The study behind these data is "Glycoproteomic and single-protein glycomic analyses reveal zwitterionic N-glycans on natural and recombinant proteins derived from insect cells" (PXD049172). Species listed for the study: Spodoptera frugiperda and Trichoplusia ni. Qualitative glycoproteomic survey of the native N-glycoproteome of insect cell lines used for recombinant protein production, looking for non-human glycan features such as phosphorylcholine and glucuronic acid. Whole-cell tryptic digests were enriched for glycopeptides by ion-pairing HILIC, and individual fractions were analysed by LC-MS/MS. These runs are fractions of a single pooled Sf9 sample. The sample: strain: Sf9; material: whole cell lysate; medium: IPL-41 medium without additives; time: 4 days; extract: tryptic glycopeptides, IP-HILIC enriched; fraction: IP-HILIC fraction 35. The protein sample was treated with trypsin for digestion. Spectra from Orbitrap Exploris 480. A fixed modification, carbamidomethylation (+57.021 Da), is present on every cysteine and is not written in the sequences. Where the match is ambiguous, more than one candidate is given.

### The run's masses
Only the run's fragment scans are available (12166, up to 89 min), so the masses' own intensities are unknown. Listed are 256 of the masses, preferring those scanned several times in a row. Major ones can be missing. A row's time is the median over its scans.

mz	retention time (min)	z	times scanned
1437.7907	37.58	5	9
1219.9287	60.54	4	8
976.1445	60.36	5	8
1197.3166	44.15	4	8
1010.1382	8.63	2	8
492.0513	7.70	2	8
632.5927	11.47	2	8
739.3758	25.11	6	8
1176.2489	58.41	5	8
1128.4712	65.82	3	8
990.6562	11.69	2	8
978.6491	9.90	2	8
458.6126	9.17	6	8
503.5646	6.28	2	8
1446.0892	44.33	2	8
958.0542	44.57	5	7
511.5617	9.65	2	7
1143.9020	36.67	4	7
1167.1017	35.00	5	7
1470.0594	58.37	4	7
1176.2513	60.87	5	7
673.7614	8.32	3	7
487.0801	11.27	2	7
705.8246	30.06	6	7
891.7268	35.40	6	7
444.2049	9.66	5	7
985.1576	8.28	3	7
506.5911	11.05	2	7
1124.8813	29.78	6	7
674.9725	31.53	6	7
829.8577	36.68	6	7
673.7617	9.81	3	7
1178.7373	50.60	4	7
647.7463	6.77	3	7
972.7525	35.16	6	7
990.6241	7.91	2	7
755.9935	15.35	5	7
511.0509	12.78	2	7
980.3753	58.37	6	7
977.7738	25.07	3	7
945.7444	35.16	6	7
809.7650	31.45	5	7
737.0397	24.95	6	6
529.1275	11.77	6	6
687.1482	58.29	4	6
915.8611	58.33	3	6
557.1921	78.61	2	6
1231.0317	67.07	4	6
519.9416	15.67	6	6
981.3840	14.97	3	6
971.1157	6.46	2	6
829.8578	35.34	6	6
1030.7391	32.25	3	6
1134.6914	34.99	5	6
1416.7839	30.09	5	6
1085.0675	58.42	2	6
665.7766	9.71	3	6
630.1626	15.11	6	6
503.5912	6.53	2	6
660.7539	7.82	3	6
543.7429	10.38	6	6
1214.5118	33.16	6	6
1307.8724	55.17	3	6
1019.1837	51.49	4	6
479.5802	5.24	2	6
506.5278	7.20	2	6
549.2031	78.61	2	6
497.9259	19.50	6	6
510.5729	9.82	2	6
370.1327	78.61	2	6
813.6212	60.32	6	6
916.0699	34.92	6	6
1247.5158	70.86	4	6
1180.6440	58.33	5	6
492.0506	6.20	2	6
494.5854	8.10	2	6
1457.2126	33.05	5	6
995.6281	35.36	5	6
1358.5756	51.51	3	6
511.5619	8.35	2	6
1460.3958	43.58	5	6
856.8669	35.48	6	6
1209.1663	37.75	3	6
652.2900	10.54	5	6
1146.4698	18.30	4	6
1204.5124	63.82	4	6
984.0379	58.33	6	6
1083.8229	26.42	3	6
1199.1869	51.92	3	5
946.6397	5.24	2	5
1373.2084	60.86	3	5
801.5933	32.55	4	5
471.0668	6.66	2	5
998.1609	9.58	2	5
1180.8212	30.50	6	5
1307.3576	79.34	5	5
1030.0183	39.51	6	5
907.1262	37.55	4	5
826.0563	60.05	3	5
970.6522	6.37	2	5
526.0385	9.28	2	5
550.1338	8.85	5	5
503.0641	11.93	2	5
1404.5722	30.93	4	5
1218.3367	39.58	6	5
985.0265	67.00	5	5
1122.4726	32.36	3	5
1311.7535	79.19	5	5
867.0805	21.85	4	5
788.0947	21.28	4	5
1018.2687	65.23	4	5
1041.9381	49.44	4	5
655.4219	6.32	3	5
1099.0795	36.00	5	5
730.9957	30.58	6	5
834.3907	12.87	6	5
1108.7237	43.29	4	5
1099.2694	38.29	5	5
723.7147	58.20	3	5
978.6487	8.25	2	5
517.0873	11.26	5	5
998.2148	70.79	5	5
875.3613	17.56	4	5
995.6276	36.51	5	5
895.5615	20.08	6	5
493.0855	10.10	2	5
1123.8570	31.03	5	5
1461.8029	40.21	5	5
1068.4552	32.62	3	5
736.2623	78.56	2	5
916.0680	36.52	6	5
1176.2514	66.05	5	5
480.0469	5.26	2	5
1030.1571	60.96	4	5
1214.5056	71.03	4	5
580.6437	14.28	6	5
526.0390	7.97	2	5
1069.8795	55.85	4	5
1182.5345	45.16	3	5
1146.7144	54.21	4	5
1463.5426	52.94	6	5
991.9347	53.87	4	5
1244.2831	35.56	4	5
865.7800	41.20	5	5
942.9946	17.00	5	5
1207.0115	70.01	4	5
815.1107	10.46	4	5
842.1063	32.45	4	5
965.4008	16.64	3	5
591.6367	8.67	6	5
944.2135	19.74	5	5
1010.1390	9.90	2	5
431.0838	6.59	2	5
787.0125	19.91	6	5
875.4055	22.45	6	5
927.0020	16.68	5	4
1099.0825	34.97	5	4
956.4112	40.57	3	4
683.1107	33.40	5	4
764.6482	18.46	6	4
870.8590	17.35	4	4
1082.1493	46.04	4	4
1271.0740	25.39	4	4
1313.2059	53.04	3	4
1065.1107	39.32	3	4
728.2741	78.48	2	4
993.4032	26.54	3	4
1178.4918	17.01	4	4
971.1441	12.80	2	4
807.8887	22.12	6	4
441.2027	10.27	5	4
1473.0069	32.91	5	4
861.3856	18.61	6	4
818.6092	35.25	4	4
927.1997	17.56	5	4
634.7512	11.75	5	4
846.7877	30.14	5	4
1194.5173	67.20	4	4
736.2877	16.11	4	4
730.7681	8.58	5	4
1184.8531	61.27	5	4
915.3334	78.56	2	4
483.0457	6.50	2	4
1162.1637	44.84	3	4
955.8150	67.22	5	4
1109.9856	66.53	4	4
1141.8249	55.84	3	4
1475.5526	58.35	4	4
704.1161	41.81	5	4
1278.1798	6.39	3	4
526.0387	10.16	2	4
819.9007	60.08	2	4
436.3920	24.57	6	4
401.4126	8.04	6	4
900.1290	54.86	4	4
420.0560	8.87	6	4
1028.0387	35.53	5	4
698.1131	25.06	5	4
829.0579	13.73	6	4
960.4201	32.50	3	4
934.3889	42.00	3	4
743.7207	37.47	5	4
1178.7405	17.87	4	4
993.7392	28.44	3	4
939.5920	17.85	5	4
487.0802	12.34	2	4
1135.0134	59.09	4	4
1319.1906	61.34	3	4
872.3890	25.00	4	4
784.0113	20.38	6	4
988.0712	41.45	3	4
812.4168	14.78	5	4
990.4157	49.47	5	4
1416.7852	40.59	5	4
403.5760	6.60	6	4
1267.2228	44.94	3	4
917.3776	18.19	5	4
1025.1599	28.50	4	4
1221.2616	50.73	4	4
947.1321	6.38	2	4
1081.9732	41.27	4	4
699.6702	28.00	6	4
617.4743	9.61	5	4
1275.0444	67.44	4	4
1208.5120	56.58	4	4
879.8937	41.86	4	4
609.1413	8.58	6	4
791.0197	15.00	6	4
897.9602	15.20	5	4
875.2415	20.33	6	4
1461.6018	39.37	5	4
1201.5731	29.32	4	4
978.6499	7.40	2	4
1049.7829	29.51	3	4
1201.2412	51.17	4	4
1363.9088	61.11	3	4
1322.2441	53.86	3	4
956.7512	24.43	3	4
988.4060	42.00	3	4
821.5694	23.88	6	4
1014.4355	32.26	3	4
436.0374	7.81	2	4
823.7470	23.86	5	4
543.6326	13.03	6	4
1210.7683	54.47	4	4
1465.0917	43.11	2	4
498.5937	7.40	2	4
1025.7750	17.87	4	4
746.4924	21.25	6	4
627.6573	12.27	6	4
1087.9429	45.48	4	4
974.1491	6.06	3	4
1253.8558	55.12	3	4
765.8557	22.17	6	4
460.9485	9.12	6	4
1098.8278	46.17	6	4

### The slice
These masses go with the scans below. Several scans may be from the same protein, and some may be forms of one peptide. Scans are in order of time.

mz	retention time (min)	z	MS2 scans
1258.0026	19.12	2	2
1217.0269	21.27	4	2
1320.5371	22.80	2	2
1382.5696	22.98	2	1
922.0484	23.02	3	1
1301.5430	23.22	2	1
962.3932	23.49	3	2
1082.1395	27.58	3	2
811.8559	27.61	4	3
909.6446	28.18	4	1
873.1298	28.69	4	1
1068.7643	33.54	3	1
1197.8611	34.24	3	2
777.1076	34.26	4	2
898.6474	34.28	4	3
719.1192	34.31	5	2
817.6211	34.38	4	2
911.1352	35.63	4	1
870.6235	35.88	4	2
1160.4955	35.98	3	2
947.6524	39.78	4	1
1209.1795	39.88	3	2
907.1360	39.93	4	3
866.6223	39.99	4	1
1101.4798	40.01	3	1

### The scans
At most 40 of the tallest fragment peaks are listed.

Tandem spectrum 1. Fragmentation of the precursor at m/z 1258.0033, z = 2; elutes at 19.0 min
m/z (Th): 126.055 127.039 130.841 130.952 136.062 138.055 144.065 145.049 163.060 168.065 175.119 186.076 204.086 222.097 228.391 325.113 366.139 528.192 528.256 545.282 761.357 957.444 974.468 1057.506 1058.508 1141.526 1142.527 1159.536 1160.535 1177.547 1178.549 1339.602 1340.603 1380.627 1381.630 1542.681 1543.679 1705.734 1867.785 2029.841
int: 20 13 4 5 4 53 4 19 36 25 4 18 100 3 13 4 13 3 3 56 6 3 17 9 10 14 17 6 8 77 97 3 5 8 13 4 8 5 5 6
Annotated peaks: y1 (175.119), y4 (545.282), y6 (761.357), y4-NH3 (528.256), HexNAc fragment (138.055), HexNAc fragment (144.065), HexNAc-2H2O (168.065), HexNAc-H2O (186.076), HexNAc (204.086), HexHexNAc (366.139), Hex2HexNAc (528.192), Y0 (974.468), Y1 (1177.547), Y2 (1380.627), Y3 (1542.681), Y1+i (1178.549), Y2+i (1381.630)
Candidates, best first:
1. N[Glycan:HexNAc2Hex7]VTDPSWR 90%
Source protein: Uncharacterized protein LOC118269000 isoform X4 (LOC118269000, A0A9R0EK25)

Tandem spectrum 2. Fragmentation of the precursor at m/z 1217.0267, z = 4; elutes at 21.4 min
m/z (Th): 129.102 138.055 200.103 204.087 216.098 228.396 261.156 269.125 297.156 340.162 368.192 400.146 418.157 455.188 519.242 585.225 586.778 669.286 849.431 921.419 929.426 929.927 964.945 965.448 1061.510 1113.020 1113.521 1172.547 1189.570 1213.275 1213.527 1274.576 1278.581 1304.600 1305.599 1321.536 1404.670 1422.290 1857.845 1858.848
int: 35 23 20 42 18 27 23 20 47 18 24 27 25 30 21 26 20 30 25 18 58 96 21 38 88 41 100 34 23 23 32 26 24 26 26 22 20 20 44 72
Annotated peaks: none
Candidates, best first: unidentified

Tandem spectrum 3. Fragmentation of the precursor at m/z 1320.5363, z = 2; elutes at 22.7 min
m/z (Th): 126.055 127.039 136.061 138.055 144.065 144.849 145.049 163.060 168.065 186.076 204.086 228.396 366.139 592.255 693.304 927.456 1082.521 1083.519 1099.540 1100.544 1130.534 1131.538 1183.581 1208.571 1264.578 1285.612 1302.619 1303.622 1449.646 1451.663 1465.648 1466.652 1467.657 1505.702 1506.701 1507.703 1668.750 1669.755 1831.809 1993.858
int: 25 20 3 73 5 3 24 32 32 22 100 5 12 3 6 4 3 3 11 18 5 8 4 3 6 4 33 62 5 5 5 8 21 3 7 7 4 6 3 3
Annotated peaks: none
Candidates, best first: unknown

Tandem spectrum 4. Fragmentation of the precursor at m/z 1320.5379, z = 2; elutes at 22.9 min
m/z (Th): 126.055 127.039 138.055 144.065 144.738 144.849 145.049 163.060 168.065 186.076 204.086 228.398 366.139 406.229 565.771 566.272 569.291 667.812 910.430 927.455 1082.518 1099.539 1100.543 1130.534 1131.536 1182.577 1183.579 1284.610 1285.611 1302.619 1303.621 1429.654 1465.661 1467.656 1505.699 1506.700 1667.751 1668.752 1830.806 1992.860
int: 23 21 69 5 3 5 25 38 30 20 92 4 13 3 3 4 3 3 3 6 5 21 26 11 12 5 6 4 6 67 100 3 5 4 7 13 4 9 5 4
Annotated peaks: y4 (406.229), y5 (569.291), y8 (927.455), y8-NH3 (910.430), HexNAc fragment (138.055), HexNAc fragment (144.065), HexNAc-2H2O (168.065), HexNAc-H2O (186.076), HexNAc (204.086), HexHexNAc (366.139), Y0 (1099.539), Y1 (1302.619), Y2 (1505.699), Y3 (1667.751), Y0+i (1100.543), Y1+i (1303.621), Y2+i (1506.700)
Candidates, best first:
1. ATPFN[Glycan:HexNAc2Hex7]YTTGK 90%
Source protein: Uncharacterized protein LOC118269000 isoform X4 (LOC118269000, A0A9R0EK25)

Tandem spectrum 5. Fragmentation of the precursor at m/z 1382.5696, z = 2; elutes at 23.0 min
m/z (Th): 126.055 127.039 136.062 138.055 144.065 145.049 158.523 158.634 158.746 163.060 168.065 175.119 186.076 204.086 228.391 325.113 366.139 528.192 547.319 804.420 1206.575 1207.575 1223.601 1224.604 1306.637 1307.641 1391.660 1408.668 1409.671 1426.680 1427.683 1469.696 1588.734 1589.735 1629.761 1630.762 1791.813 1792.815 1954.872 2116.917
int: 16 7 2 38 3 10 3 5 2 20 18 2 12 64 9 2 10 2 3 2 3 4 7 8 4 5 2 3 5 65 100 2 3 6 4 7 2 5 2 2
Annotated peaks: y1 (175.119), y5 (547.319), y7 (804.420), HexNAc fragment (138.055), HexNAc fragment (144.065), HexNAc-2H2O (168.065), HexNAc-H2O (186.076), HexNAc (204.086), HexHexNAc (366.139), Hex2HexNAc (528.192), Y0 (1223.601), Y1 (1426.680), Y2 (1629.761), Y3 (1791.813), Y0+i (1224.604), Y1+i (1427.683), Y2+i (1630.762)
Candidates, best first:
1. GN[Glycan:HexNAc2Hex7]FTQEASLTR 90%
Source protein: Uncharacterized protein LOC118269000 isoform X4 (LOC118269000, A0A9R0EK25)

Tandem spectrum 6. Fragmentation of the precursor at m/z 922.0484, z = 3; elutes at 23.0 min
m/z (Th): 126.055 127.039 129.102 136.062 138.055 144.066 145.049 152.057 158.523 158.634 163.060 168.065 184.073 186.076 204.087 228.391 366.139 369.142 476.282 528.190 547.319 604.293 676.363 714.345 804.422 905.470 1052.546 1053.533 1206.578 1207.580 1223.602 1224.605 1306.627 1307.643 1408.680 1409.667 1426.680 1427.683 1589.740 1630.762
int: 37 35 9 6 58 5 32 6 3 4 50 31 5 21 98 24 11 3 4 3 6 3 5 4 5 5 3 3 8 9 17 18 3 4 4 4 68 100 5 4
Annotated peaks: y4 (476.282), y5 (547.319), y6 (676.363), y7 (804.422), y8 (905.470), y9 (1052.546), HexNAc fragment (138.055), HexNAc fragment (144.066), HexNAc-2H2O (168.065), HexNAc-H2O (186.076), HexNAc (204.087), HexHexNAc (366.139), Hex2HexNAc (528.190), Y0 (1223.602), Y1 (1426.680), Y0+i (1224.605), Y1+i (1427.683)
Candidates, best first:
1. GN[Glycan:HexNAc2Hex7]FTQEASLTR 90%
Source protein: Uncharacterized protein LOC118269000 isoform X4 (LOC118269000, A0A9R0EK25)

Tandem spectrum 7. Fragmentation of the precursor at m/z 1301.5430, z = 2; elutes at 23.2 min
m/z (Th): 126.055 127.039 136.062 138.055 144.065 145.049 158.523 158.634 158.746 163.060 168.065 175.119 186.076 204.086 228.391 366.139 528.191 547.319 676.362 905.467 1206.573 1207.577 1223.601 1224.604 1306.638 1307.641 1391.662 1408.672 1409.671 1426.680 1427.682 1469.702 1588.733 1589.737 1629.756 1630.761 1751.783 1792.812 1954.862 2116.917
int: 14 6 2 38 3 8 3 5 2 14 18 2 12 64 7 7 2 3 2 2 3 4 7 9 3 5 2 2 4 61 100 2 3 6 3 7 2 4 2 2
Annotated peaks: y1 (175.119), y5 (547.319), y6 (676.362), y8 (905.467), HexNAc fragment (138.055), HexNAc fragment (144.065), HexNAc-2H2O (168.065), HexNAc-H2O (186.076), HexNAc (204.086), HexHexNAc (366.139), Hex2HexNAc (528.191), Y0 (1223.601), Y1 (1426.680), Y2 (1629.756), Y0+i (1224.604), Y1+i (1427.682)
Candidates, best first:
1. GN[Glycan:HexNAc2Hex6]FTQEASLTR 90%
Source protein: Uncharacterized protein LOC118269000 isoform X4 (LOC118269000, A0A9R0EK25)

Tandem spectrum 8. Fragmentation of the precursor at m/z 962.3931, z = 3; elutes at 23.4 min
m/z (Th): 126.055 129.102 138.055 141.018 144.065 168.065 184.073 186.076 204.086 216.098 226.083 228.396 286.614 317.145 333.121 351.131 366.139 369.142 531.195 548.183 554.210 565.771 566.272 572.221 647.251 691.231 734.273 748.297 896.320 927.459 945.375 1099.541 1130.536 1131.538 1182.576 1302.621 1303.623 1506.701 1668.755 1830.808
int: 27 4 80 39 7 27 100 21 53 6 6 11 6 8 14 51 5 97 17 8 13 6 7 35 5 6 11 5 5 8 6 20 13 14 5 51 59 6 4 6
Annotated peaks: none
Candidates, best first: no confident match

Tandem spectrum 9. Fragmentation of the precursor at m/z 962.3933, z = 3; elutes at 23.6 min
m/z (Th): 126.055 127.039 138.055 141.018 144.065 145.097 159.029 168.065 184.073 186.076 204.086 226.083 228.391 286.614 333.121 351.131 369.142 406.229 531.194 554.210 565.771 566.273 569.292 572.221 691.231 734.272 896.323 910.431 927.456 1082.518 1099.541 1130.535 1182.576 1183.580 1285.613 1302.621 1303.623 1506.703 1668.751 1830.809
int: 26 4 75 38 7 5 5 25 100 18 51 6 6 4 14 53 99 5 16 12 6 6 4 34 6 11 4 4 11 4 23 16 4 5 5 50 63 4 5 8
Annotated peaks: y4 (406.229), y5 (569.292), y8 (927.456), y8-NH3 (910.431), a2 (145.097), HexNAc fragment (138.055), HexNAc fragment (144.065), HexNAc-2H2O (168.065), HexNAc-H2O (186.076), HexNAc (204.086), Y0 (1099.541), Y1 (1302.621), Y1+i (1303.623)
Candidates, best first:
1. ATPFN[Glycan:HexNAc4Hex6]YTTGK at M+1 90%
Source protein: Uncharacterized protein LOC118269000 isoform X4 (LOC118269000, A0A9R0EK25)

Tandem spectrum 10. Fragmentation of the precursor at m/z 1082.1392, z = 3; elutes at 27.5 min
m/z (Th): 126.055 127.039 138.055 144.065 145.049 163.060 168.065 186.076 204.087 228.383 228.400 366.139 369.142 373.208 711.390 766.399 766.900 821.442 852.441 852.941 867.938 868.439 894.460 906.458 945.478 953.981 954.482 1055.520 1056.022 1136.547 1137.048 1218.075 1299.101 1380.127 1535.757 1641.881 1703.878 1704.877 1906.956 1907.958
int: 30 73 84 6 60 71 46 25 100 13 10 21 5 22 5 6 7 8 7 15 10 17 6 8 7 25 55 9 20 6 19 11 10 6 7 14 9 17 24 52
Annotated peaks: none
Candidates, best first: no reliable match

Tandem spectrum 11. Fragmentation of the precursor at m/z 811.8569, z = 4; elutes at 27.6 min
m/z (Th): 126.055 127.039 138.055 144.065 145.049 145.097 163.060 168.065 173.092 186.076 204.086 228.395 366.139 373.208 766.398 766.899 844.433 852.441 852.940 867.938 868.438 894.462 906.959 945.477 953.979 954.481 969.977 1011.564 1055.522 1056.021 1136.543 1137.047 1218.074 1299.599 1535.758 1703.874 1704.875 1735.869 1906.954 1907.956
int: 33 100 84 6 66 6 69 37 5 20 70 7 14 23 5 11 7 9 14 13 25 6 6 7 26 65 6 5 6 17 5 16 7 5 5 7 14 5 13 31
Annotated peaks: none
Candidates, best first: not identified

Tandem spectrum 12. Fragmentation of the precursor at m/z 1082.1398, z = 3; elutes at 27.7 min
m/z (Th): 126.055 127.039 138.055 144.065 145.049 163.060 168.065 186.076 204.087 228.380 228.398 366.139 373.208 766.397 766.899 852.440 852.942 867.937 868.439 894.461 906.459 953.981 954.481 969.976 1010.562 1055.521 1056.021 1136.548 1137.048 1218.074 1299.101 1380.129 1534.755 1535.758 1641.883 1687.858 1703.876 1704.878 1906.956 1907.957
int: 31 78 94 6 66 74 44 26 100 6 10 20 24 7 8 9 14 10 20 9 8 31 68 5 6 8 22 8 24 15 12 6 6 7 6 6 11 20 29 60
Annotated peaks: y3 (373.208), y9 (1010.562), y13^2 (766.397), HexNAc fragment (138.055), HexNAc fragment (144.065), HexNAc-2H2O (168.065), HexNAc-H2O (186.076), HexNAc (204.087), HexHexNAc (366.139), Y0^2 (852.440), Y1^2 (953.981), Y2^2 (1055.521), Y3^2 (1136.548), Y0 (1703.876), Y1 (1906.956), y13^2+i (766.899), Y0^2+i (852.942), Y1^2+i (954.481), Y0+i (1704.878), Y1+i (1907.957)
Candidates, best first:
1. ATPFN[Glycan:HexNAc2Hex7]YTTGKLHPEK 90%
Source protein: Uncharacterized protein LOC118269000 isoform X4 (LOC118269000, A0A9R0EK25)

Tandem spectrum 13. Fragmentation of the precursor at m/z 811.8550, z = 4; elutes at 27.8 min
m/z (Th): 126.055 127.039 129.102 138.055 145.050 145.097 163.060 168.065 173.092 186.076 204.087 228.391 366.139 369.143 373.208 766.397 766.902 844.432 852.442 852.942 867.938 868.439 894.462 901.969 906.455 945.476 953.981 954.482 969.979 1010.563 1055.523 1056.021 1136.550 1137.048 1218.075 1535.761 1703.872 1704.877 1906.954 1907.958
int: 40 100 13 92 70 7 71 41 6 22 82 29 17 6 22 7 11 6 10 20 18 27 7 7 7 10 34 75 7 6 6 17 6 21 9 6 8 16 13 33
Annotated peaks: y3 (373.208), y9 (1010.563), y13^2 (766.397), b2 (173.092), y1-H2O (129.102), a2 (145.097), HexNAc fragment (138.055), HexNAc-2H2O (168.065), HexNAc-H2O (186.076), HexNAc (204.087), HexHexNAc (366.139), Y0^2 (852.442), Y1^2 (953.981), Y2^2 (1055.523), Y3^2 (1136.550), Y0 (1703.872), Y1 (1906.954), y13^2+i (766.902), Y0^2+i (852.942), Y1^2+i (954.482), Y0+i (1704.877)
Candidates, best first:
1. ATPFN[Glycan:HexNAc2Hex7]YTTGKLHPEK 90%
Source protein: Uncharacterized protein LOC118269000 isoform X4 (LOC118269000, A0A9R0EK25)

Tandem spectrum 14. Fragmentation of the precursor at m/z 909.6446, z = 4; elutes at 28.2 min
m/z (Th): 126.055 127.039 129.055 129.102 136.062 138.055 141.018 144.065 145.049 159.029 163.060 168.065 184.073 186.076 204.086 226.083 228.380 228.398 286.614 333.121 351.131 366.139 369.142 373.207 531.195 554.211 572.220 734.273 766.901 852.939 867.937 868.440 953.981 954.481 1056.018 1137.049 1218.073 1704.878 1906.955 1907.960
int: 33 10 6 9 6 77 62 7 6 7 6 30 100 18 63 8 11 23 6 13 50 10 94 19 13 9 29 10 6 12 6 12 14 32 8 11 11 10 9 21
Annotated peaks: none
Candidates, best first: unidentified

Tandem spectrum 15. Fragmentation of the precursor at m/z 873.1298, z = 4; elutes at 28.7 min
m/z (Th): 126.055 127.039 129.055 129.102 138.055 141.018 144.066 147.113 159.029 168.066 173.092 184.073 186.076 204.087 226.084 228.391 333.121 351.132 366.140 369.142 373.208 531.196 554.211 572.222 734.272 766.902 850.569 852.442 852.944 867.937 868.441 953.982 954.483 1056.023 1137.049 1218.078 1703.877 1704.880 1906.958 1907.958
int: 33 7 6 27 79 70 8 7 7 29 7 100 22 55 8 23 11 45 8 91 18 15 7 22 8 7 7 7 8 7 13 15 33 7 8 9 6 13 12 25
Annotated peaks: y1 (147.113), y3 (373.208), b2 (173.092), y1-H2O (129.102), HexNAc fragment (138.055), HexNAc fragment (144.066), HexNAc-2H2O (168.066), HexNAc-H2O (186.076), HexNAc (204.087), HexHexNAc (366.140), Y0^2 (852.442), Y1^2 (953.982), Y0 (1703.877), Y1 (1906.958), Y0^2+i (852.944), Y1^2+i (954.483), Y0+i (1704.880), Y1+i (1907.958)
Candidates, best first:
1. ATPFN[Glycan:HexNAc4Hex6]YTTGKLHPEK at M+1 90%
Source protein: Uncharacterized protein LOC118269000 isoform X4 (LOC118269000, A0A9R0EK25)

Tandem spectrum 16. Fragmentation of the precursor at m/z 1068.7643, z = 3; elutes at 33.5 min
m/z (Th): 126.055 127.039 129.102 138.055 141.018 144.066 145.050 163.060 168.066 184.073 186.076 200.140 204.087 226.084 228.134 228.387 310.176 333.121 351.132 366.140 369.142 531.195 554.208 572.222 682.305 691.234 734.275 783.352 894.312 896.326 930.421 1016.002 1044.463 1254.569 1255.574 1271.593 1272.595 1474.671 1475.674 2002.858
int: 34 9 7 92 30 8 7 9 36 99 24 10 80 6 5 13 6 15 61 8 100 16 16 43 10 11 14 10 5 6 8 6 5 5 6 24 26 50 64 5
Annotated peaks: y2 (310.176), y6 (682.305), y7 (783.352), y8 (930.421), y9 (1044.463), b2 (228.134), y1-H2O (129.102), a2 (200.140), HexNAc fragment (138.055), HexNAc fragment (144.066), HexNAc-2H2O (168.066), HexNAc-H2O (186.076), HexNAc (204.087), HexHexNAc (366.140), Y0 (1271.593), Y1 (1474.671), Y0+i (1272.595), Y1+i (1475.674)
Candidates, best first:
1. NLN[Glycan:HexNAc4Hex6Fuc1]FTGAEDYK at M+2 90%
Source protein: Carboxypeptidase (LOC118274807, A0A9R0DCT5)

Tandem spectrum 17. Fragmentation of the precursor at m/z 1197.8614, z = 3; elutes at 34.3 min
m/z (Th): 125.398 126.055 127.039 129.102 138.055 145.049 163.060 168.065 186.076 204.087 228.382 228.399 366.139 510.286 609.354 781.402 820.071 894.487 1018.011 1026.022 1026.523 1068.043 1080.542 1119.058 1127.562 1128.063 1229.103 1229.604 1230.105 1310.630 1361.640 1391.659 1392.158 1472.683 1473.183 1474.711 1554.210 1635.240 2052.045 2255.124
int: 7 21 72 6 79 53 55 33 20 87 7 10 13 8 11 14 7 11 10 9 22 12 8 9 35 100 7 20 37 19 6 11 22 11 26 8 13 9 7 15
Annotated peaks: b4 (510.286), b5 (609.354), b7 (781.402), b8 (894.487), y1-H2O (129.102), HexNAc fragment (138.055), HexNAc-2H2O (168.065), HexNAc-H2O (186.076), HexNAc (204.087), HexHexNAc (366.139), Y0^2 (1026.022), Y1^2 (1127.562), Y2^2 (1229.103), Y0^2+i (1026.523), Y2^2+i (1229.604), Y2^2+2i (1230.105)
Candidates, best first:
1. KMIHVGDLPFHN[Glycan:HexNAc2Hex7]GTEVEK 90%
Source protein: Carboxypeptidase (LOC118274807, A0A9R0DCT5)

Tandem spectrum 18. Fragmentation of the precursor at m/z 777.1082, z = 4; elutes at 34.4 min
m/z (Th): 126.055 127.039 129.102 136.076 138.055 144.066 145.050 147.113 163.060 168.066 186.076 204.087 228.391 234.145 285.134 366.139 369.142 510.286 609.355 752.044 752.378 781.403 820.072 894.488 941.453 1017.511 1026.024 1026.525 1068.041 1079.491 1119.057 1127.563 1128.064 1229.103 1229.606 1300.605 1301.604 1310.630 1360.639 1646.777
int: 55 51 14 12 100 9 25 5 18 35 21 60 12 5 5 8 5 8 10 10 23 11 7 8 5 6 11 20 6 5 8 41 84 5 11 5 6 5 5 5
Annotated peaks: y1 (147.113), b4 (510.286), b5 (609.355), b7 (781.403), b8 (894.488), y1-H2O (129.102), HexNAc fragment (138.055), HexNAc fragment (144.066), HexNAc-2H2O (168.066), HexNAc-H2O (186.076), HexNAc (204.087), HexHexNAc (366.139), Y1^3 (752.044), Y0^2 (1026.024), Y1^2 (1127.563), Y2^2 (1229.103), FH internal (285.134), Y1^3+i (752.378), Y0^2+i (1026.525), Y1^2+i (1128.064), Y2^2+i (1229.606)
Candidates, best first:
1. KMIHVGDLPFHN[Glycan:HexNAc2Hex4]GTEVEK 90%
Source protein: Carboxypeptidase (LOC118274807, A0A9R0DCT5)

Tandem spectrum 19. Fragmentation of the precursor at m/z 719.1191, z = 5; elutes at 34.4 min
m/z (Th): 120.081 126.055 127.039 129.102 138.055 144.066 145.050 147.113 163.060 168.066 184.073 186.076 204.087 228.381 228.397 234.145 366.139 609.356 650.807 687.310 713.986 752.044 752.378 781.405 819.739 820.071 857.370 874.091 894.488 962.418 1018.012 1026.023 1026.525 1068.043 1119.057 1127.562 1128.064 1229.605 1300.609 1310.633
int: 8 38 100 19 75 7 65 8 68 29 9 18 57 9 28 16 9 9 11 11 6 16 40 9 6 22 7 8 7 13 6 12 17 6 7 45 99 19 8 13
Annotated peaks: y1 (147.113), b5 (609.356), b7 (781.405), b8 (894.488), y1-H2O (129.102), HexNAc fragment (138.055), HexNAc fragment (144.066), HexNAc-2H2O (168.066), HexNAc-H2O (186.076), HexNAc (204.087), HexHexNAc (366.139), Y1^3 (752.044), Y2^3 (819.739), Y0^2 (1026.023), Y1^2 (1127.562), immonium F (120.081), Y1^3+i (752.378), Y0^2+i (1026.525), Y1^2+i (1128.064)
Candidates, best first:
1. KMIHVGDLPFHN[Glycan:HexNAc2Hex7]GTEVEK 90%
Source protein: Carboxypeptidase (LOC118274807, A0A9R0DCT5)

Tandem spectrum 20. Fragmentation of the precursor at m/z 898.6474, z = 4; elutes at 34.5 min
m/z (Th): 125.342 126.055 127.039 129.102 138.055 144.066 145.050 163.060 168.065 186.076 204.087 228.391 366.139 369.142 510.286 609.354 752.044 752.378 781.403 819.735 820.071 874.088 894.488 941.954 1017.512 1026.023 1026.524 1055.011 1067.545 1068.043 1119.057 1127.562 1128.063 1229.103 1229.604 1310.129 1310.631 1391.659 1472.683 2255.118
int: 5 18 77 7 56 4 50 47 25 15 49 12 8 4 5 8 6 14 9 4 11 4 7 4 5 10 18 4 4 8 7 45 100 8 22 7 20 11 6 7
Annotated peaks: b4 (510.286), b5 (609.354), b7 (781.403), b8 (894.488), y1-H2O (129.102), HexNAc fragment (138.055), HexNAc fragment (144.066), HexNAc-2H2O (168.065), HexNAc-H2O (186.076), HexNAc (204.087), HexHexNAc (366.139), Y1^3 (752.044), Y2^3 (819.735), Y0^2 (1026.023), Y1^2 (1127.562), Y2^2 (1229.103), Y3^2 (1310.129), Y1^3+i (752.378), Y2^3+i (820.071), Y0^2+i (1026.524), Y1^2+i (1128.063), Y2^2+i (1229.604), Y3^2+i (1310.631)
Candidates, best first:
1. KMIHVGDLPFHN[Glycan:HexNAc2Hex7]GTEVEK 90%
Source protein: Carboxypeptidase (LOC118274807, A0A9R0DCT5)

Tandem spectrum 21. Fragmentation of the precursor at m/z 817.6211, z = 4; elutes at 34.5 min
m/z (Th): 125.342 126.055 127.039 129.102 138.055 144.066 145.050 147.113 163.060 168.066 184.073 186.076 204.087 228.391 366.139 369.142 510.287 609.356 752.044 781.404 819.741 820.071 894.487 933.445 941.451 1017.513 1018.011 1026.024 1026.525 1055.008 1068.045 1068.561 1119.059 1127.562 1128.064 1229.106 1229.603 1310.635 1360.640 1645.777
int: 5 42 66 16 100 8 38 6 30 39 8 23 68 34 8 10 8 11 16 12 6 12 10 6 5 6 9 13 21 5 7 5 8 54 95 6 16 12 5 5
Annotated peaks: y1 (147.113), b4 (510.287), b5 (609.356), b7 (781.404), b8 (894.487), y1-H2O (129.102), HexNAc fragment (138.055), HexNAc fragment (144.066), HexNAc-2H2O (168.066), HexNAc-H2O (186.076), HexNAc (204.087), HexHexNAc (366.139), Y1^3 (752.044), Y2^3 (819.741), Y0^2 (1026.024), Y1^2 (1127.562), Y2^2 (1229.106), Y2^3+i (820.071), Y0^2+i (1026.525), Y1^2+i (1128.064), Y2^2+i (1229.603)
Candidates, best first:
1. KMIHVGDLPFHN[Glycan:HexNAc2Hex5]GTEVEK 90%
Source protein: Carboxypeptidase (LOC118274807, A0A9R0DCT5)

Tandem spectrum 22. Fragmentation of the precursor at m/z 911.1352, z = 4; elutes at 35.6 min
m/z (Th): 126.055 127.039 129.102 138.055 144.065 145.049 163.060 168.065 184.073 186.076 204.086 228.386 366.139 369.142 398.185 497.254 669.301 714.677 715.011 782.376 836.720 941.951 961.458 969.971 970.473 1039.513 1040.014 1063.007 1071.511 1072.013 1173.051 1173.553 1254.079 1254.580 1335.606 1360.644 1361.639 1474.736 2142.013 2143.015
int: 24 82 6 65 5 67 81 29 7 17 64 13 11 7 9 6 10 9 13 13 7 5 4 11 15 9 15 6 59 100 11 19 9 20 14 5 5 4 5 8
Annotated peaks: b3 (398.185), b4 (497.254), b6 (669.301), b7 (782.376), y1-H2O (129.102), HexNAc fragment (138.055), HexNAc fragment (144.065), HexNAc-2H2O (168.065), HexNAc-H2O (186.076), HexNAc (204.086), HexHexNAc (366.139), Y1^3 (714.677), Y0^2 (969.971), Y1^2 (1071.511), Y2^2 (1173.051), Y3^2 (1254.079), Y1 (2142.013), Y1^3+i (715.011), Y0^2+i (970.473), Y1^2+i (1072.013), Y2^2+i (1173.553), Y3^2+i (1254.580), Y1+i (2143.015)
Candidates, best first:
1. M[Oxidation]IHVGDLPFHN[Glycan:HexNAc2Hex8]GTEVEK 90%
Source protein: Carboxypeptidase (LOC118274807, A0A9R0DCT5)

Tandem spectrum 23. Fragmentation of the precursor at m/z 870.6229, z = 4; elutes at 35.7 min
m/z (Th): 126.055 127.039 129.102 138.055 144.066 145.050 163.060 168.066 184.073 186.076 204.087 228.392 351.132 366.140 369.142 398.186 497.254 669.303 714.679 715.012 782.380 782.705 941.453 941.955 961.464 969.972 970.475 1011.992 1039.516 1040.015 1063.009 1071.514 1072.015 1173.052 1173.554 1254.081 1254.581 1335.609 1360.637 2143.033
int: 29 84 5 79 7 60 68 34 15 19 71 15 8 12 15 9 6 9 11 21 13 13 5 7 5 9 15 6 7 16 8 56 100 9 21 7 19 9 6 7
Annotated peaks: b3 (398.186), b4 (497.254), b6 (669.303), b7 (782.380), y1-H2O (129.102), HexNAc fragment (138.055), HexNAc fragment (144.066), HexNAc-2H2O (168.066), HexNAc-H2O (186.076), HexNAc (204.087), HexHexNAc (366.140), Y1^3 (714.679), Y0^2 (969.972), Y1^2 (1071.514), Y2^2 (1173.052), Y3^2 (1254.081), Y1^3+i (715.012), Y0^2+i (970.475), Y1^2+i (1072.015), Y2^2+i (1173.554), Y3^2+i (1254.581)
Candidates, best first:
1. M[Oxidation]IHVGDLPFHN[Glycan:HexNAc2Hex7]GTEVEK 90%
Source protein: Carboxypeptidase (LOC118274807, A0A9R0DCT5)

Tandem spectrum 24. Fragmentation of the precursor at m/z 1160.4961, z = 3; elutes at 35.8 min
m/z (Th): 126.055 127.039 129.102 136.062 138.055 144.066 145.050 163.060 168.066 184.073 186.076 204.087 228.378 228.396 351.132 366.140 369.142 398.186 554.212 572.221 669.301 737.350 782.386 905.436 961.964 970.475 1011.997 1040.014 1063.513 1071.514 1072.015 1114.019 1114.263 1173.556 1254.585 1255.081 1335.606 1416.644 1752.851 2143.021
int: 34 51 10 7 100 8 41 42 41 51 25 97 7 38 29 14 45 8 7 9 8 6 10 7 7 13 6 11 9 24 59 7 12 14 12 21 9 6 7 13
Annotated peaks: none
Candidates, best first: no reliable match

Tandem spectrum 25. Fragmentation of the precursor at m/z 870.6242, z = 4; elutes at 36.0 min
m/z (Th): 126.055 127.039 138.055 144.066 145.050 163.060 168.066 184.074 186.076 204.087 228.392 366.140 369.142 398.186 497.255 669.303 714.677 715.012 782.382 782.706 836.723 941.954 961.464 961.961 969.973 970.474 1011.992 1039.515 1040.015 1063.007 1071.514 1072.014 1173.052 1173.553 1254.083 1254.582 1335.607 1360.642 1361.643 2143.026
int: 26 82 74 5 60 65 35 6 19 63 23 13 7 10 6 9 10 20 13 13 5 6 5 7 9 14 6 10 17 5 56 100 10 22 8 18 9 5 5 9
Annotated peaks: b3 (398.186), b4 (497.255), b6 (669.303), b7 (782.382), HexNAc fragment (138.055), HexNAc fragment (144.066), HexNAc-2H2O (168.066), HexNAc-H2O (186.076), HexNAc (204.087), HexHexNAc (366.140), Y1^3 (714.677), Y0^2 (969.973), Y1^2 (1071.514), Y2^2 (1173.052), Y3^2 (1254.083), Y1^3+i (715.012), Y0^2+i (970.474), Y1^2+i (1072.014), Y2^2+i (1173.553), Y3^2+i (1254.582)
Candidates, best first:
1. M[Oxidation]IHVGDLPFHN[Glycan:HexNAc2Hex7]GTEVEK 90%
Source protein: Carboxypeptidase (LOC118274807, A0A9R0DCT5)

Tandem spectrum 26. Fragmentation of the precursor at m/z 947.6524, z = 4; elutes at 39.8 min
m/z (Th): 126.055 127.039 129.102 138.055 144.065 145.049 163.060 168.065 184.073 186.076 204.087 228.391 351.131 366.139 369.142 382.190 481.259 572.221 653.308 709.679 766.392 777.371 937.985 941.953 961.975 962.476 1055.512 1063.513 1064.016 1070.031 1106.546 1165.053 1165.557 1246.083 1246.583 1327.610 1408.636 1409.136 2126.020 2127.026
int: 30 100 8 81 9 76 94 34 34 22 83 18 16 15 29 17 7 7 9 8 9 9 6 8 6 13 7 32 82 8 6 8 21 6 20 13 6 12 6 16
Annotated peaks: b3 (382.190), b4 (481.259), b6 (653.308), b7 (766.392), y1-H2O (129.102), HexNAc fragment (138.055), HexNAc fragment (144.065), HexNAc-2H2O (168.065), HexNAc-H2O (186.076), HexNAc (204.087), HexHexNAc (366.139), Y0^2 (961.975), Y1^2 (1063.513), Y2^2 (1165.053), Y3^2 (1246.083), Y1 (2126.020), Y0^2+i (962.476), Y2^2+i (1165.557)
Candidates, best first:
1. MIHVGDLPFHN[Glycan:HexNAc2Hex9]GTEVEK 90%
Source protein: Carboxypeptidase (LOC118274807, A0A9R0DCT5)

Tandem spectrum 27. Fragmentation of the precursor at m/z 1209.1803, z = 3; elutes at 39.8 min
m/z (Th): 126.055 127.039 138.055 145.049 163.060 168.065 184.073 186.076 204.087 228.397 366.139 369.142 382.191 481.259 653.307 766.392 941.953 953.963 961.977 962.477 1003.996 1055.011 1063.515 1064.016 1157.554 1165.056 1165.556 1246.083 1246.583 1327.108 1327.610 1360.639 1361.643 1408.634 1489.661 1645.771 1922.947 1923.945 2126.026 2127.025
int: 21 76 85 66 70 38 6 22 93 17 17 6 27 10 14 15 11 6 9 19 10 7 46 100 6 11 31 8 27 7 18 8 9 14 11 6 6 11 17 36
Annotated peaks: y10 (1157.554), b3 (382.191), b4 (481.259), b6 (653.307), b7 (766.392), HexNAc fragment (138.055), HexNAc-2H2O (168.065), HexNAc-H2O (186.076), HexNAc (204.087), HexHexNAc (366.139), Y0^2 (961.977), Y1^2 (1063.515), Y2^2 (1165.056), Y3^2 (1246.083), Y4^2 (1327.108), Y0 (1922.947), Y1 (2126.026), Y0^2+i (962.477), Y1^2+i (1064.016), Y4^2+i (1327.610), Y0+i (1923.945), Y1+i (2127.025)
Candidates, best first:
1. MIHVGDLPFHN[Glycan:HexNAc2Hex8]GTEVEK 90%
Source protein: Carboxypeptidase (LOC118274807, A0A9R0DCT5)

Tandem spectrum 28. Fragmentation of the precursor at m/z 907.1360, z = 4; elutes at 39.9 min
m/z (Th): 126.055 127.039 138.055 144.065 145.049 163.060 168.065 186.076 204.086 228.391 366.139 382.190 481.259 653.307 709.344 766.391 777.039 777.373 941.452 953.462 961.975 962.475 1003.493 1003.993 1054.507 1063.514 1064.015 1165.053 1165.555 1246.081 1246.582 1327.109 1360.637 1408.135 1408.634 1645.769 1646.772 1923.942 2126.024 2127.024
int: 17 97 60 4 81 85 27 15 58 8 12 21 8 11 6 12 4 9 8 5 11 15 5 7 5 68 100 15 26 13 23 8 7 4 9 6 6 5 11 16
Annotated peaks: b3 (382.190), b4 (481.259), b6 (653.307), b7 (766.391), HexNAc fragment (138.055), HexNAc fragment (144.065), HexNAc-2H2O (168.065), HexNAc-H2O (186.076), HexNAc (204.086), HexHexNAc (366.139), Y1^3 (709.344), Y2^3 (777.039), Y0^2 (961.975), Y1^2 (1063.514), Y2^2 (1165.053), Y3^2 (1246.081), Y4^2 (1327.109), Y5^2 (1408.135), Y1 (2126.024), Y2^3+i (777.373), Y0^2+i (962.475), Y1^2+i (1064.015), Y2^2+i (1165.555), Y3^2+i (1246.582), Y5^2+i (1408.634), Y1+i (2127.024)
Candidates, best first:
1. MIHVGDLPFHN[Glycan:HexNAc2Hex8]GTEVEK 90%
Source protein: Carboxypeptidase (LOC118274807, A0A9R0DCT5)

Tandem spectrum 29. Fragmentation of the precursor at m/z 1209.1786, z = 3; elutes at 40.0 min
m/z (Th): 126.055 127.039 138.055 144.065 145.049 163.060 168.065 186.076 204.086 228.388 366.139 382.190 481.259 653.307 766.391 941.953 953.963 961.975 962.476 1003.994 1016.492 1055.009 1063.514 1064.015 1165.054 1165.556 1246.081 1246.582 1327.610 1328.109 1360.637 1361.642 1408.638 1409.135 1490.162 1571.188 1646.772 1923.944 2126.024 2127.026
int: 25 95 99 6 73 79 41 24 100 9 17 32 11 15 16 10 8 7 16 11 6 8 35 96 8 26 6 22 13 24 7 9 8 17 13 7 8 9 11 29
Annotated peaks: b3 (382.190), b4 (481.259), b6 (653.307), b7 (766.391), HexNAc fragment (138.055), HexNAc fragment (144.065), HexNAc-2H2O (168.065), HexNAc-H2O (186.076), HexNAc (204.086), HexHexNAc (366.139), Y0^2 (961.975), Y1^2 (1063.514), Y2^2 (1165.054), Y3^2 (1246.081), Y1 (2126.024)
Candidates, best first:
1. MIHVGDLPFHN[Glycan:HexNAc2Hex8]GTEVEK 90%
Source protein: Carboxypeptidase (LOC118274807, A0A9R0DCT5)

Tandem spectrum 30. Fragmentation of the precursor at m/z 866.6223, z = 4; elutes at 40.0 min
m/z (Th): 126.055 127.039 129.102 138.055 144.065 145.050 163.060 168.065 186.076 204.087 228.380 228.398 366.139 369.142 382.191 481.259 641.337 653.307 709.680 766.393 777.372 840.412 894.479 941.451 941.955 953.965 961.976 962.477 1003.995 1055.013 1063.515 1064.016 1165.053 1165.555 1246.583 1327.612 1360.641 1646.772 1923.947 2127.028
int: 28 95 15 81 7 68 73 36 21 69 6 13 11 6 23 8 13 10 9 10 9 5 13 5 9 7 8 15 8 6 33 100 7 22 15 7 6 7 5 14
Annotated peaks: b3 (382.191), b4 (481.259), b6 (653.307), b7 (766.393), y1-H2O (129.102), HexNAc fragment (138.055), HexNAc fragment (144.065), HexNAc-2H2O (168.065), HexNAc-H2O (186.076), HexNAc (204.087), HexHexNAc (366.139), Y0^2 (961.976), Y1^2 (1063.515), Y2^2 (1165.053), Y0^2+i (962.477)
Candidates, best first:
1. MIHVGDLPFHN[Glycan:HexNAc2Hex7]GTEVEK 90%
Source protein: Carboxypeptidase (LOC118274807, A0A9R0DCT5)

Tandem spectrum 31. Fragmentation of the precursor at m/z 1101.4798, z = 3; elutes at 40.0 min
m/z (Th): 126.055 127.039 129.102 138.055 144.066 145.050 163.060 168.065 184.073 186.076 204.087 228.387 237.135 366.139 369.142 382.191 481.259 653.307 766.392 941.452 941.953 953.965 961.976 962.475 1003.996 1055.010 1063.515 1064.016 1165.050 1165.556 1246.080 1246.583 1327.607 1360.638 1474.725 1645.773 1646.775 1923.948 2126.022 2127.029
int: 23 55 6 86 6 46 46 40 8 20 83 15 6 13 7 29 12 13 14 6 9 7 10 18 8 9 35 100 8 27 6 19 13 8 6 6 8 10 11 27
Annotated peaks: b3 (382.191), b4 (481.259), b6 (653.307), b7 (766.392), y1-H2O (129.102), HexNAc fragment (138.055), HexNAc fragment (144.066), HexNAc-2H2O (168.065), HexNAc-H2O (186.076), HexNAc (204.087), HexHexNAc (366.139), Y0^2 (961.976), Y1^2 (1063.515), Y2^2 (1165.050), Y3^2 (1246.080), Y1 (2126.022), HV internal (237.135), Y0^2+i (962.475), Y1^2+i (1064.016), Y2^2+i (1165.556), Y3^2+i (1246.583), Y1+i (2127.029)
Candidates, best first:
1. MIHVGDLPFHN[Glycan:HexNAc2Hex6]GTEVEK at M+1 90%
Source protein: Carboxypeptidase (LOC118274807, A0A9R0DCT5)

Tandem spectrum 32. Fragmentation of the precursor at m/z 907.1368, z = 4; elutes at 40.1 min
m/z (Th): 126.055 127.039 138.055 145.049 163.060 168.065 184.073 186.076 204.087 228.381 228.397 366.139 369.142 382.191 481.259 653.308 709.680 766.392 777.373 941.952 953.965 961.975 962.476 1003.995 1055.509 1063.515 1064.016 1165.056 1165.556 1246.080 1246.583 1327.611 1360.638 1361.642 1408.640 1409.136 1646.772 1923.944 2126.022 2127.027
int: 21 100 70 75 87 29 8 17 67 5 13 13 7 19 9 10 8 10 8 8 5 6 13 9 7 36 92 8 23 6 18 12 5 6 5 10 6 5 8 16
Annotated peaks: b3 (382.191), b4 (481.259), b6 (653.308), b7 (766.392), HexNAc fragment (138.055), HexNAc-2H2O (168.065), HexNAc-H2O (186.076), HexNAc (204.087), HexHexNAc (366.139), Y0^2 (961.975), Y1^2 (1063.515), Y2^2 (1165.056), Y3^2 (1246.080), Y1 (2126.022), Y0^2+i (962.476), Y2^2+i (1165.556), Y3^2+i (1246.583), Y1+i (2127.027)
Candidates, best first:
1. MIHVGDLPFHN[Glycan:HexNAc2Hex8]GTEVEK 90%
Source protein: Carboxypeptidase (LOC118274807, A0A9R0DCT5)

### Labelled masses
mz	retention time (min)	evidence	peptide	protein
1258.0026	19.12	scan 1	N[Glycan:HexNAc2Hex7]VTDPSWR	Uncharacterized protein LOC118269000 isoform X4 (A0A9R0EK25)
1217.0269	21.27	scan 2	no label	-
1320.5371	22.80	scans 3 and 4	ATPFN[Glycan:HexNAc2Hex7]YTTGK	Uncharacterized protein LOC118269000 isoform X4 (A0A9R0EK25)
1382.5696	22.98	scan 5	GN[Glycan:HexNAc2Hex7]FTQEASLTR	Uncharacterized protein LOC118269000 isoform X4 (A0A9R0EK25)
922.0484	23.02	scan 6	GN[Glycan:HexNAc2Hex7]FTQEASLTR	Uncharacterized protein LOC118269000 isoform X4 (A0A9R0EK25)
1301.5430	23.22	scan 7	GN[Glycan:HexNAc2Hex6]FTQEASLTR	Uncharacterized protein LOC118269000 isoform X4 (A0A9R0EK25)
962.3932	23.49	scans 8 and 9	ATPFN[Glycan:HexNAc4Hex6]YTTGK at M+1	Uncharacterized protein LOC118269000 isoform X4 (A0A9R0EK25)
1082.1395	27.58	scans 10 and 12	ATPFN[Glycan:HexNAc2Hex7]YTTGKLHPEK	Uncharacterized protein LOC118269000 isoform X4 (A0A9R0EK25)
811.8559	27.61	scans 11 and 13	ATPFN[Glycan:HexNAc2Hex7]YTTGKLHPEK	Uncharacterized protein LOC118269000 isoform X4 (A0A9R0EK25)
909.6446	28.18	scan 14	no label	-
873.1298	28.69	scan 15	ATPFN[Glycan:HexNAc4Hex6]YTTGKLHPEK at M+1	Uncharacterized protein LOC118269000 isoform X4 (A0A9R0EK25)
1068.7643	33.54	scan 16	NLN[Glycan:HexNAc4Hex6Fuc1]FTGAEDYK at M+2	Carboxypeptidase (A0A9R0DCT5)
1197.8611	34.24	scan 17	KMIHVGDLPFHN[Glycan:HexNAc2Hex7]GTEVEK	Carboxypeptidase (A0A9R0DCT5)
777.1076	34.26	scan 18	KMIHVGDLPFHN[Glycan:HexNAc2Hex4]GTEVEK	Carboxypeptidase (A0A9R0DCT5)
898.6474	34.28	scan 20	KMIHVGDLPFHN[Glycan:HexNAc2Hex7]GTEVEK	Carboxypeptidase (A0A9R0DCT5)
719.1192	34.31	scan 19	KMIHVGDLPFHN[Glycan:HexNAc2Hex7]GTEVEK	Carboxypeptidase (A0A9R0DCT5)
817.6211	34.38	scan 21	KMIHVGDLPFHN[Glycan:HexNAc2Hex5]GTEVEK	Carboxypeptidase (A0A9R0DCT5)
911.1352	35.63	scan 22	M[Oxidation]IHVGDLPFHN[Glycan:HexNAc2Hex8]GTEVEK	Carboxypeptidase (A0A9R0DCT5)
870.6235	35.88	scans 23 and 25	M[Oxidation]IHVGDLPFHN[Glycan:HexNAc2Hex7]GTEVEK	Carboxypeptidase (A0A9R0DCT5)
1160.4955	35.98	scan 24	no label	-
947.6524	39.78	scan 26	MIHVGDLPFHN[Glycan:HexNAc2Hex9]GTEVEK	Carboxypeptidase (A0A9R0DCT5)
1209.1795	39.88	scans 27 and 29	MIHVGDLPFHN[Glycan:HexNAc2Hex8]GTEVEK	Carboxypeptidase (A0A9R0DCT5)
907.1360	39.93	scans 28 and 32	MIHVGDLPFHN[Glycan:HexNAc2Hex8]GTEVEK	Carboxypeptidase (A0A9R0DCT5)
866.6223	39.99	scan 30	MIHVGDLPFHN[Glycan:HexNAc2Hex7]GTEVEK	Carboxypeptidase (A0A9R0DCT5)
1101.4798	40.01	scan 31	MIHVGDLPFHN[Glycan:HexNAc2Hex6]GTEVEK at M+1	Carboxypeptidase (A0A9R0DCT5)

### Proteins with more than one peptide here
- Scans 1, 4, 5, 6, 7, 9, 12, 13 and 15: 4 peptides of Uncharacterized protein LOC118269000 isoform X4 (LOC118269000, A0A9R0EK25). These scans cover residues 38-45, 204-214 and 489-503 of its 638 residues.
- Scans 16, 17, 18, 19, 20, 21, 22, 23, 25, 26, 27, 28, 29, 30, 31 and 32: 3 peptides of Carboxypeptidase (LOC118274807, A0A9R0DCT5). These scans cover residues 337-354 and 399-409 of its 477 residues.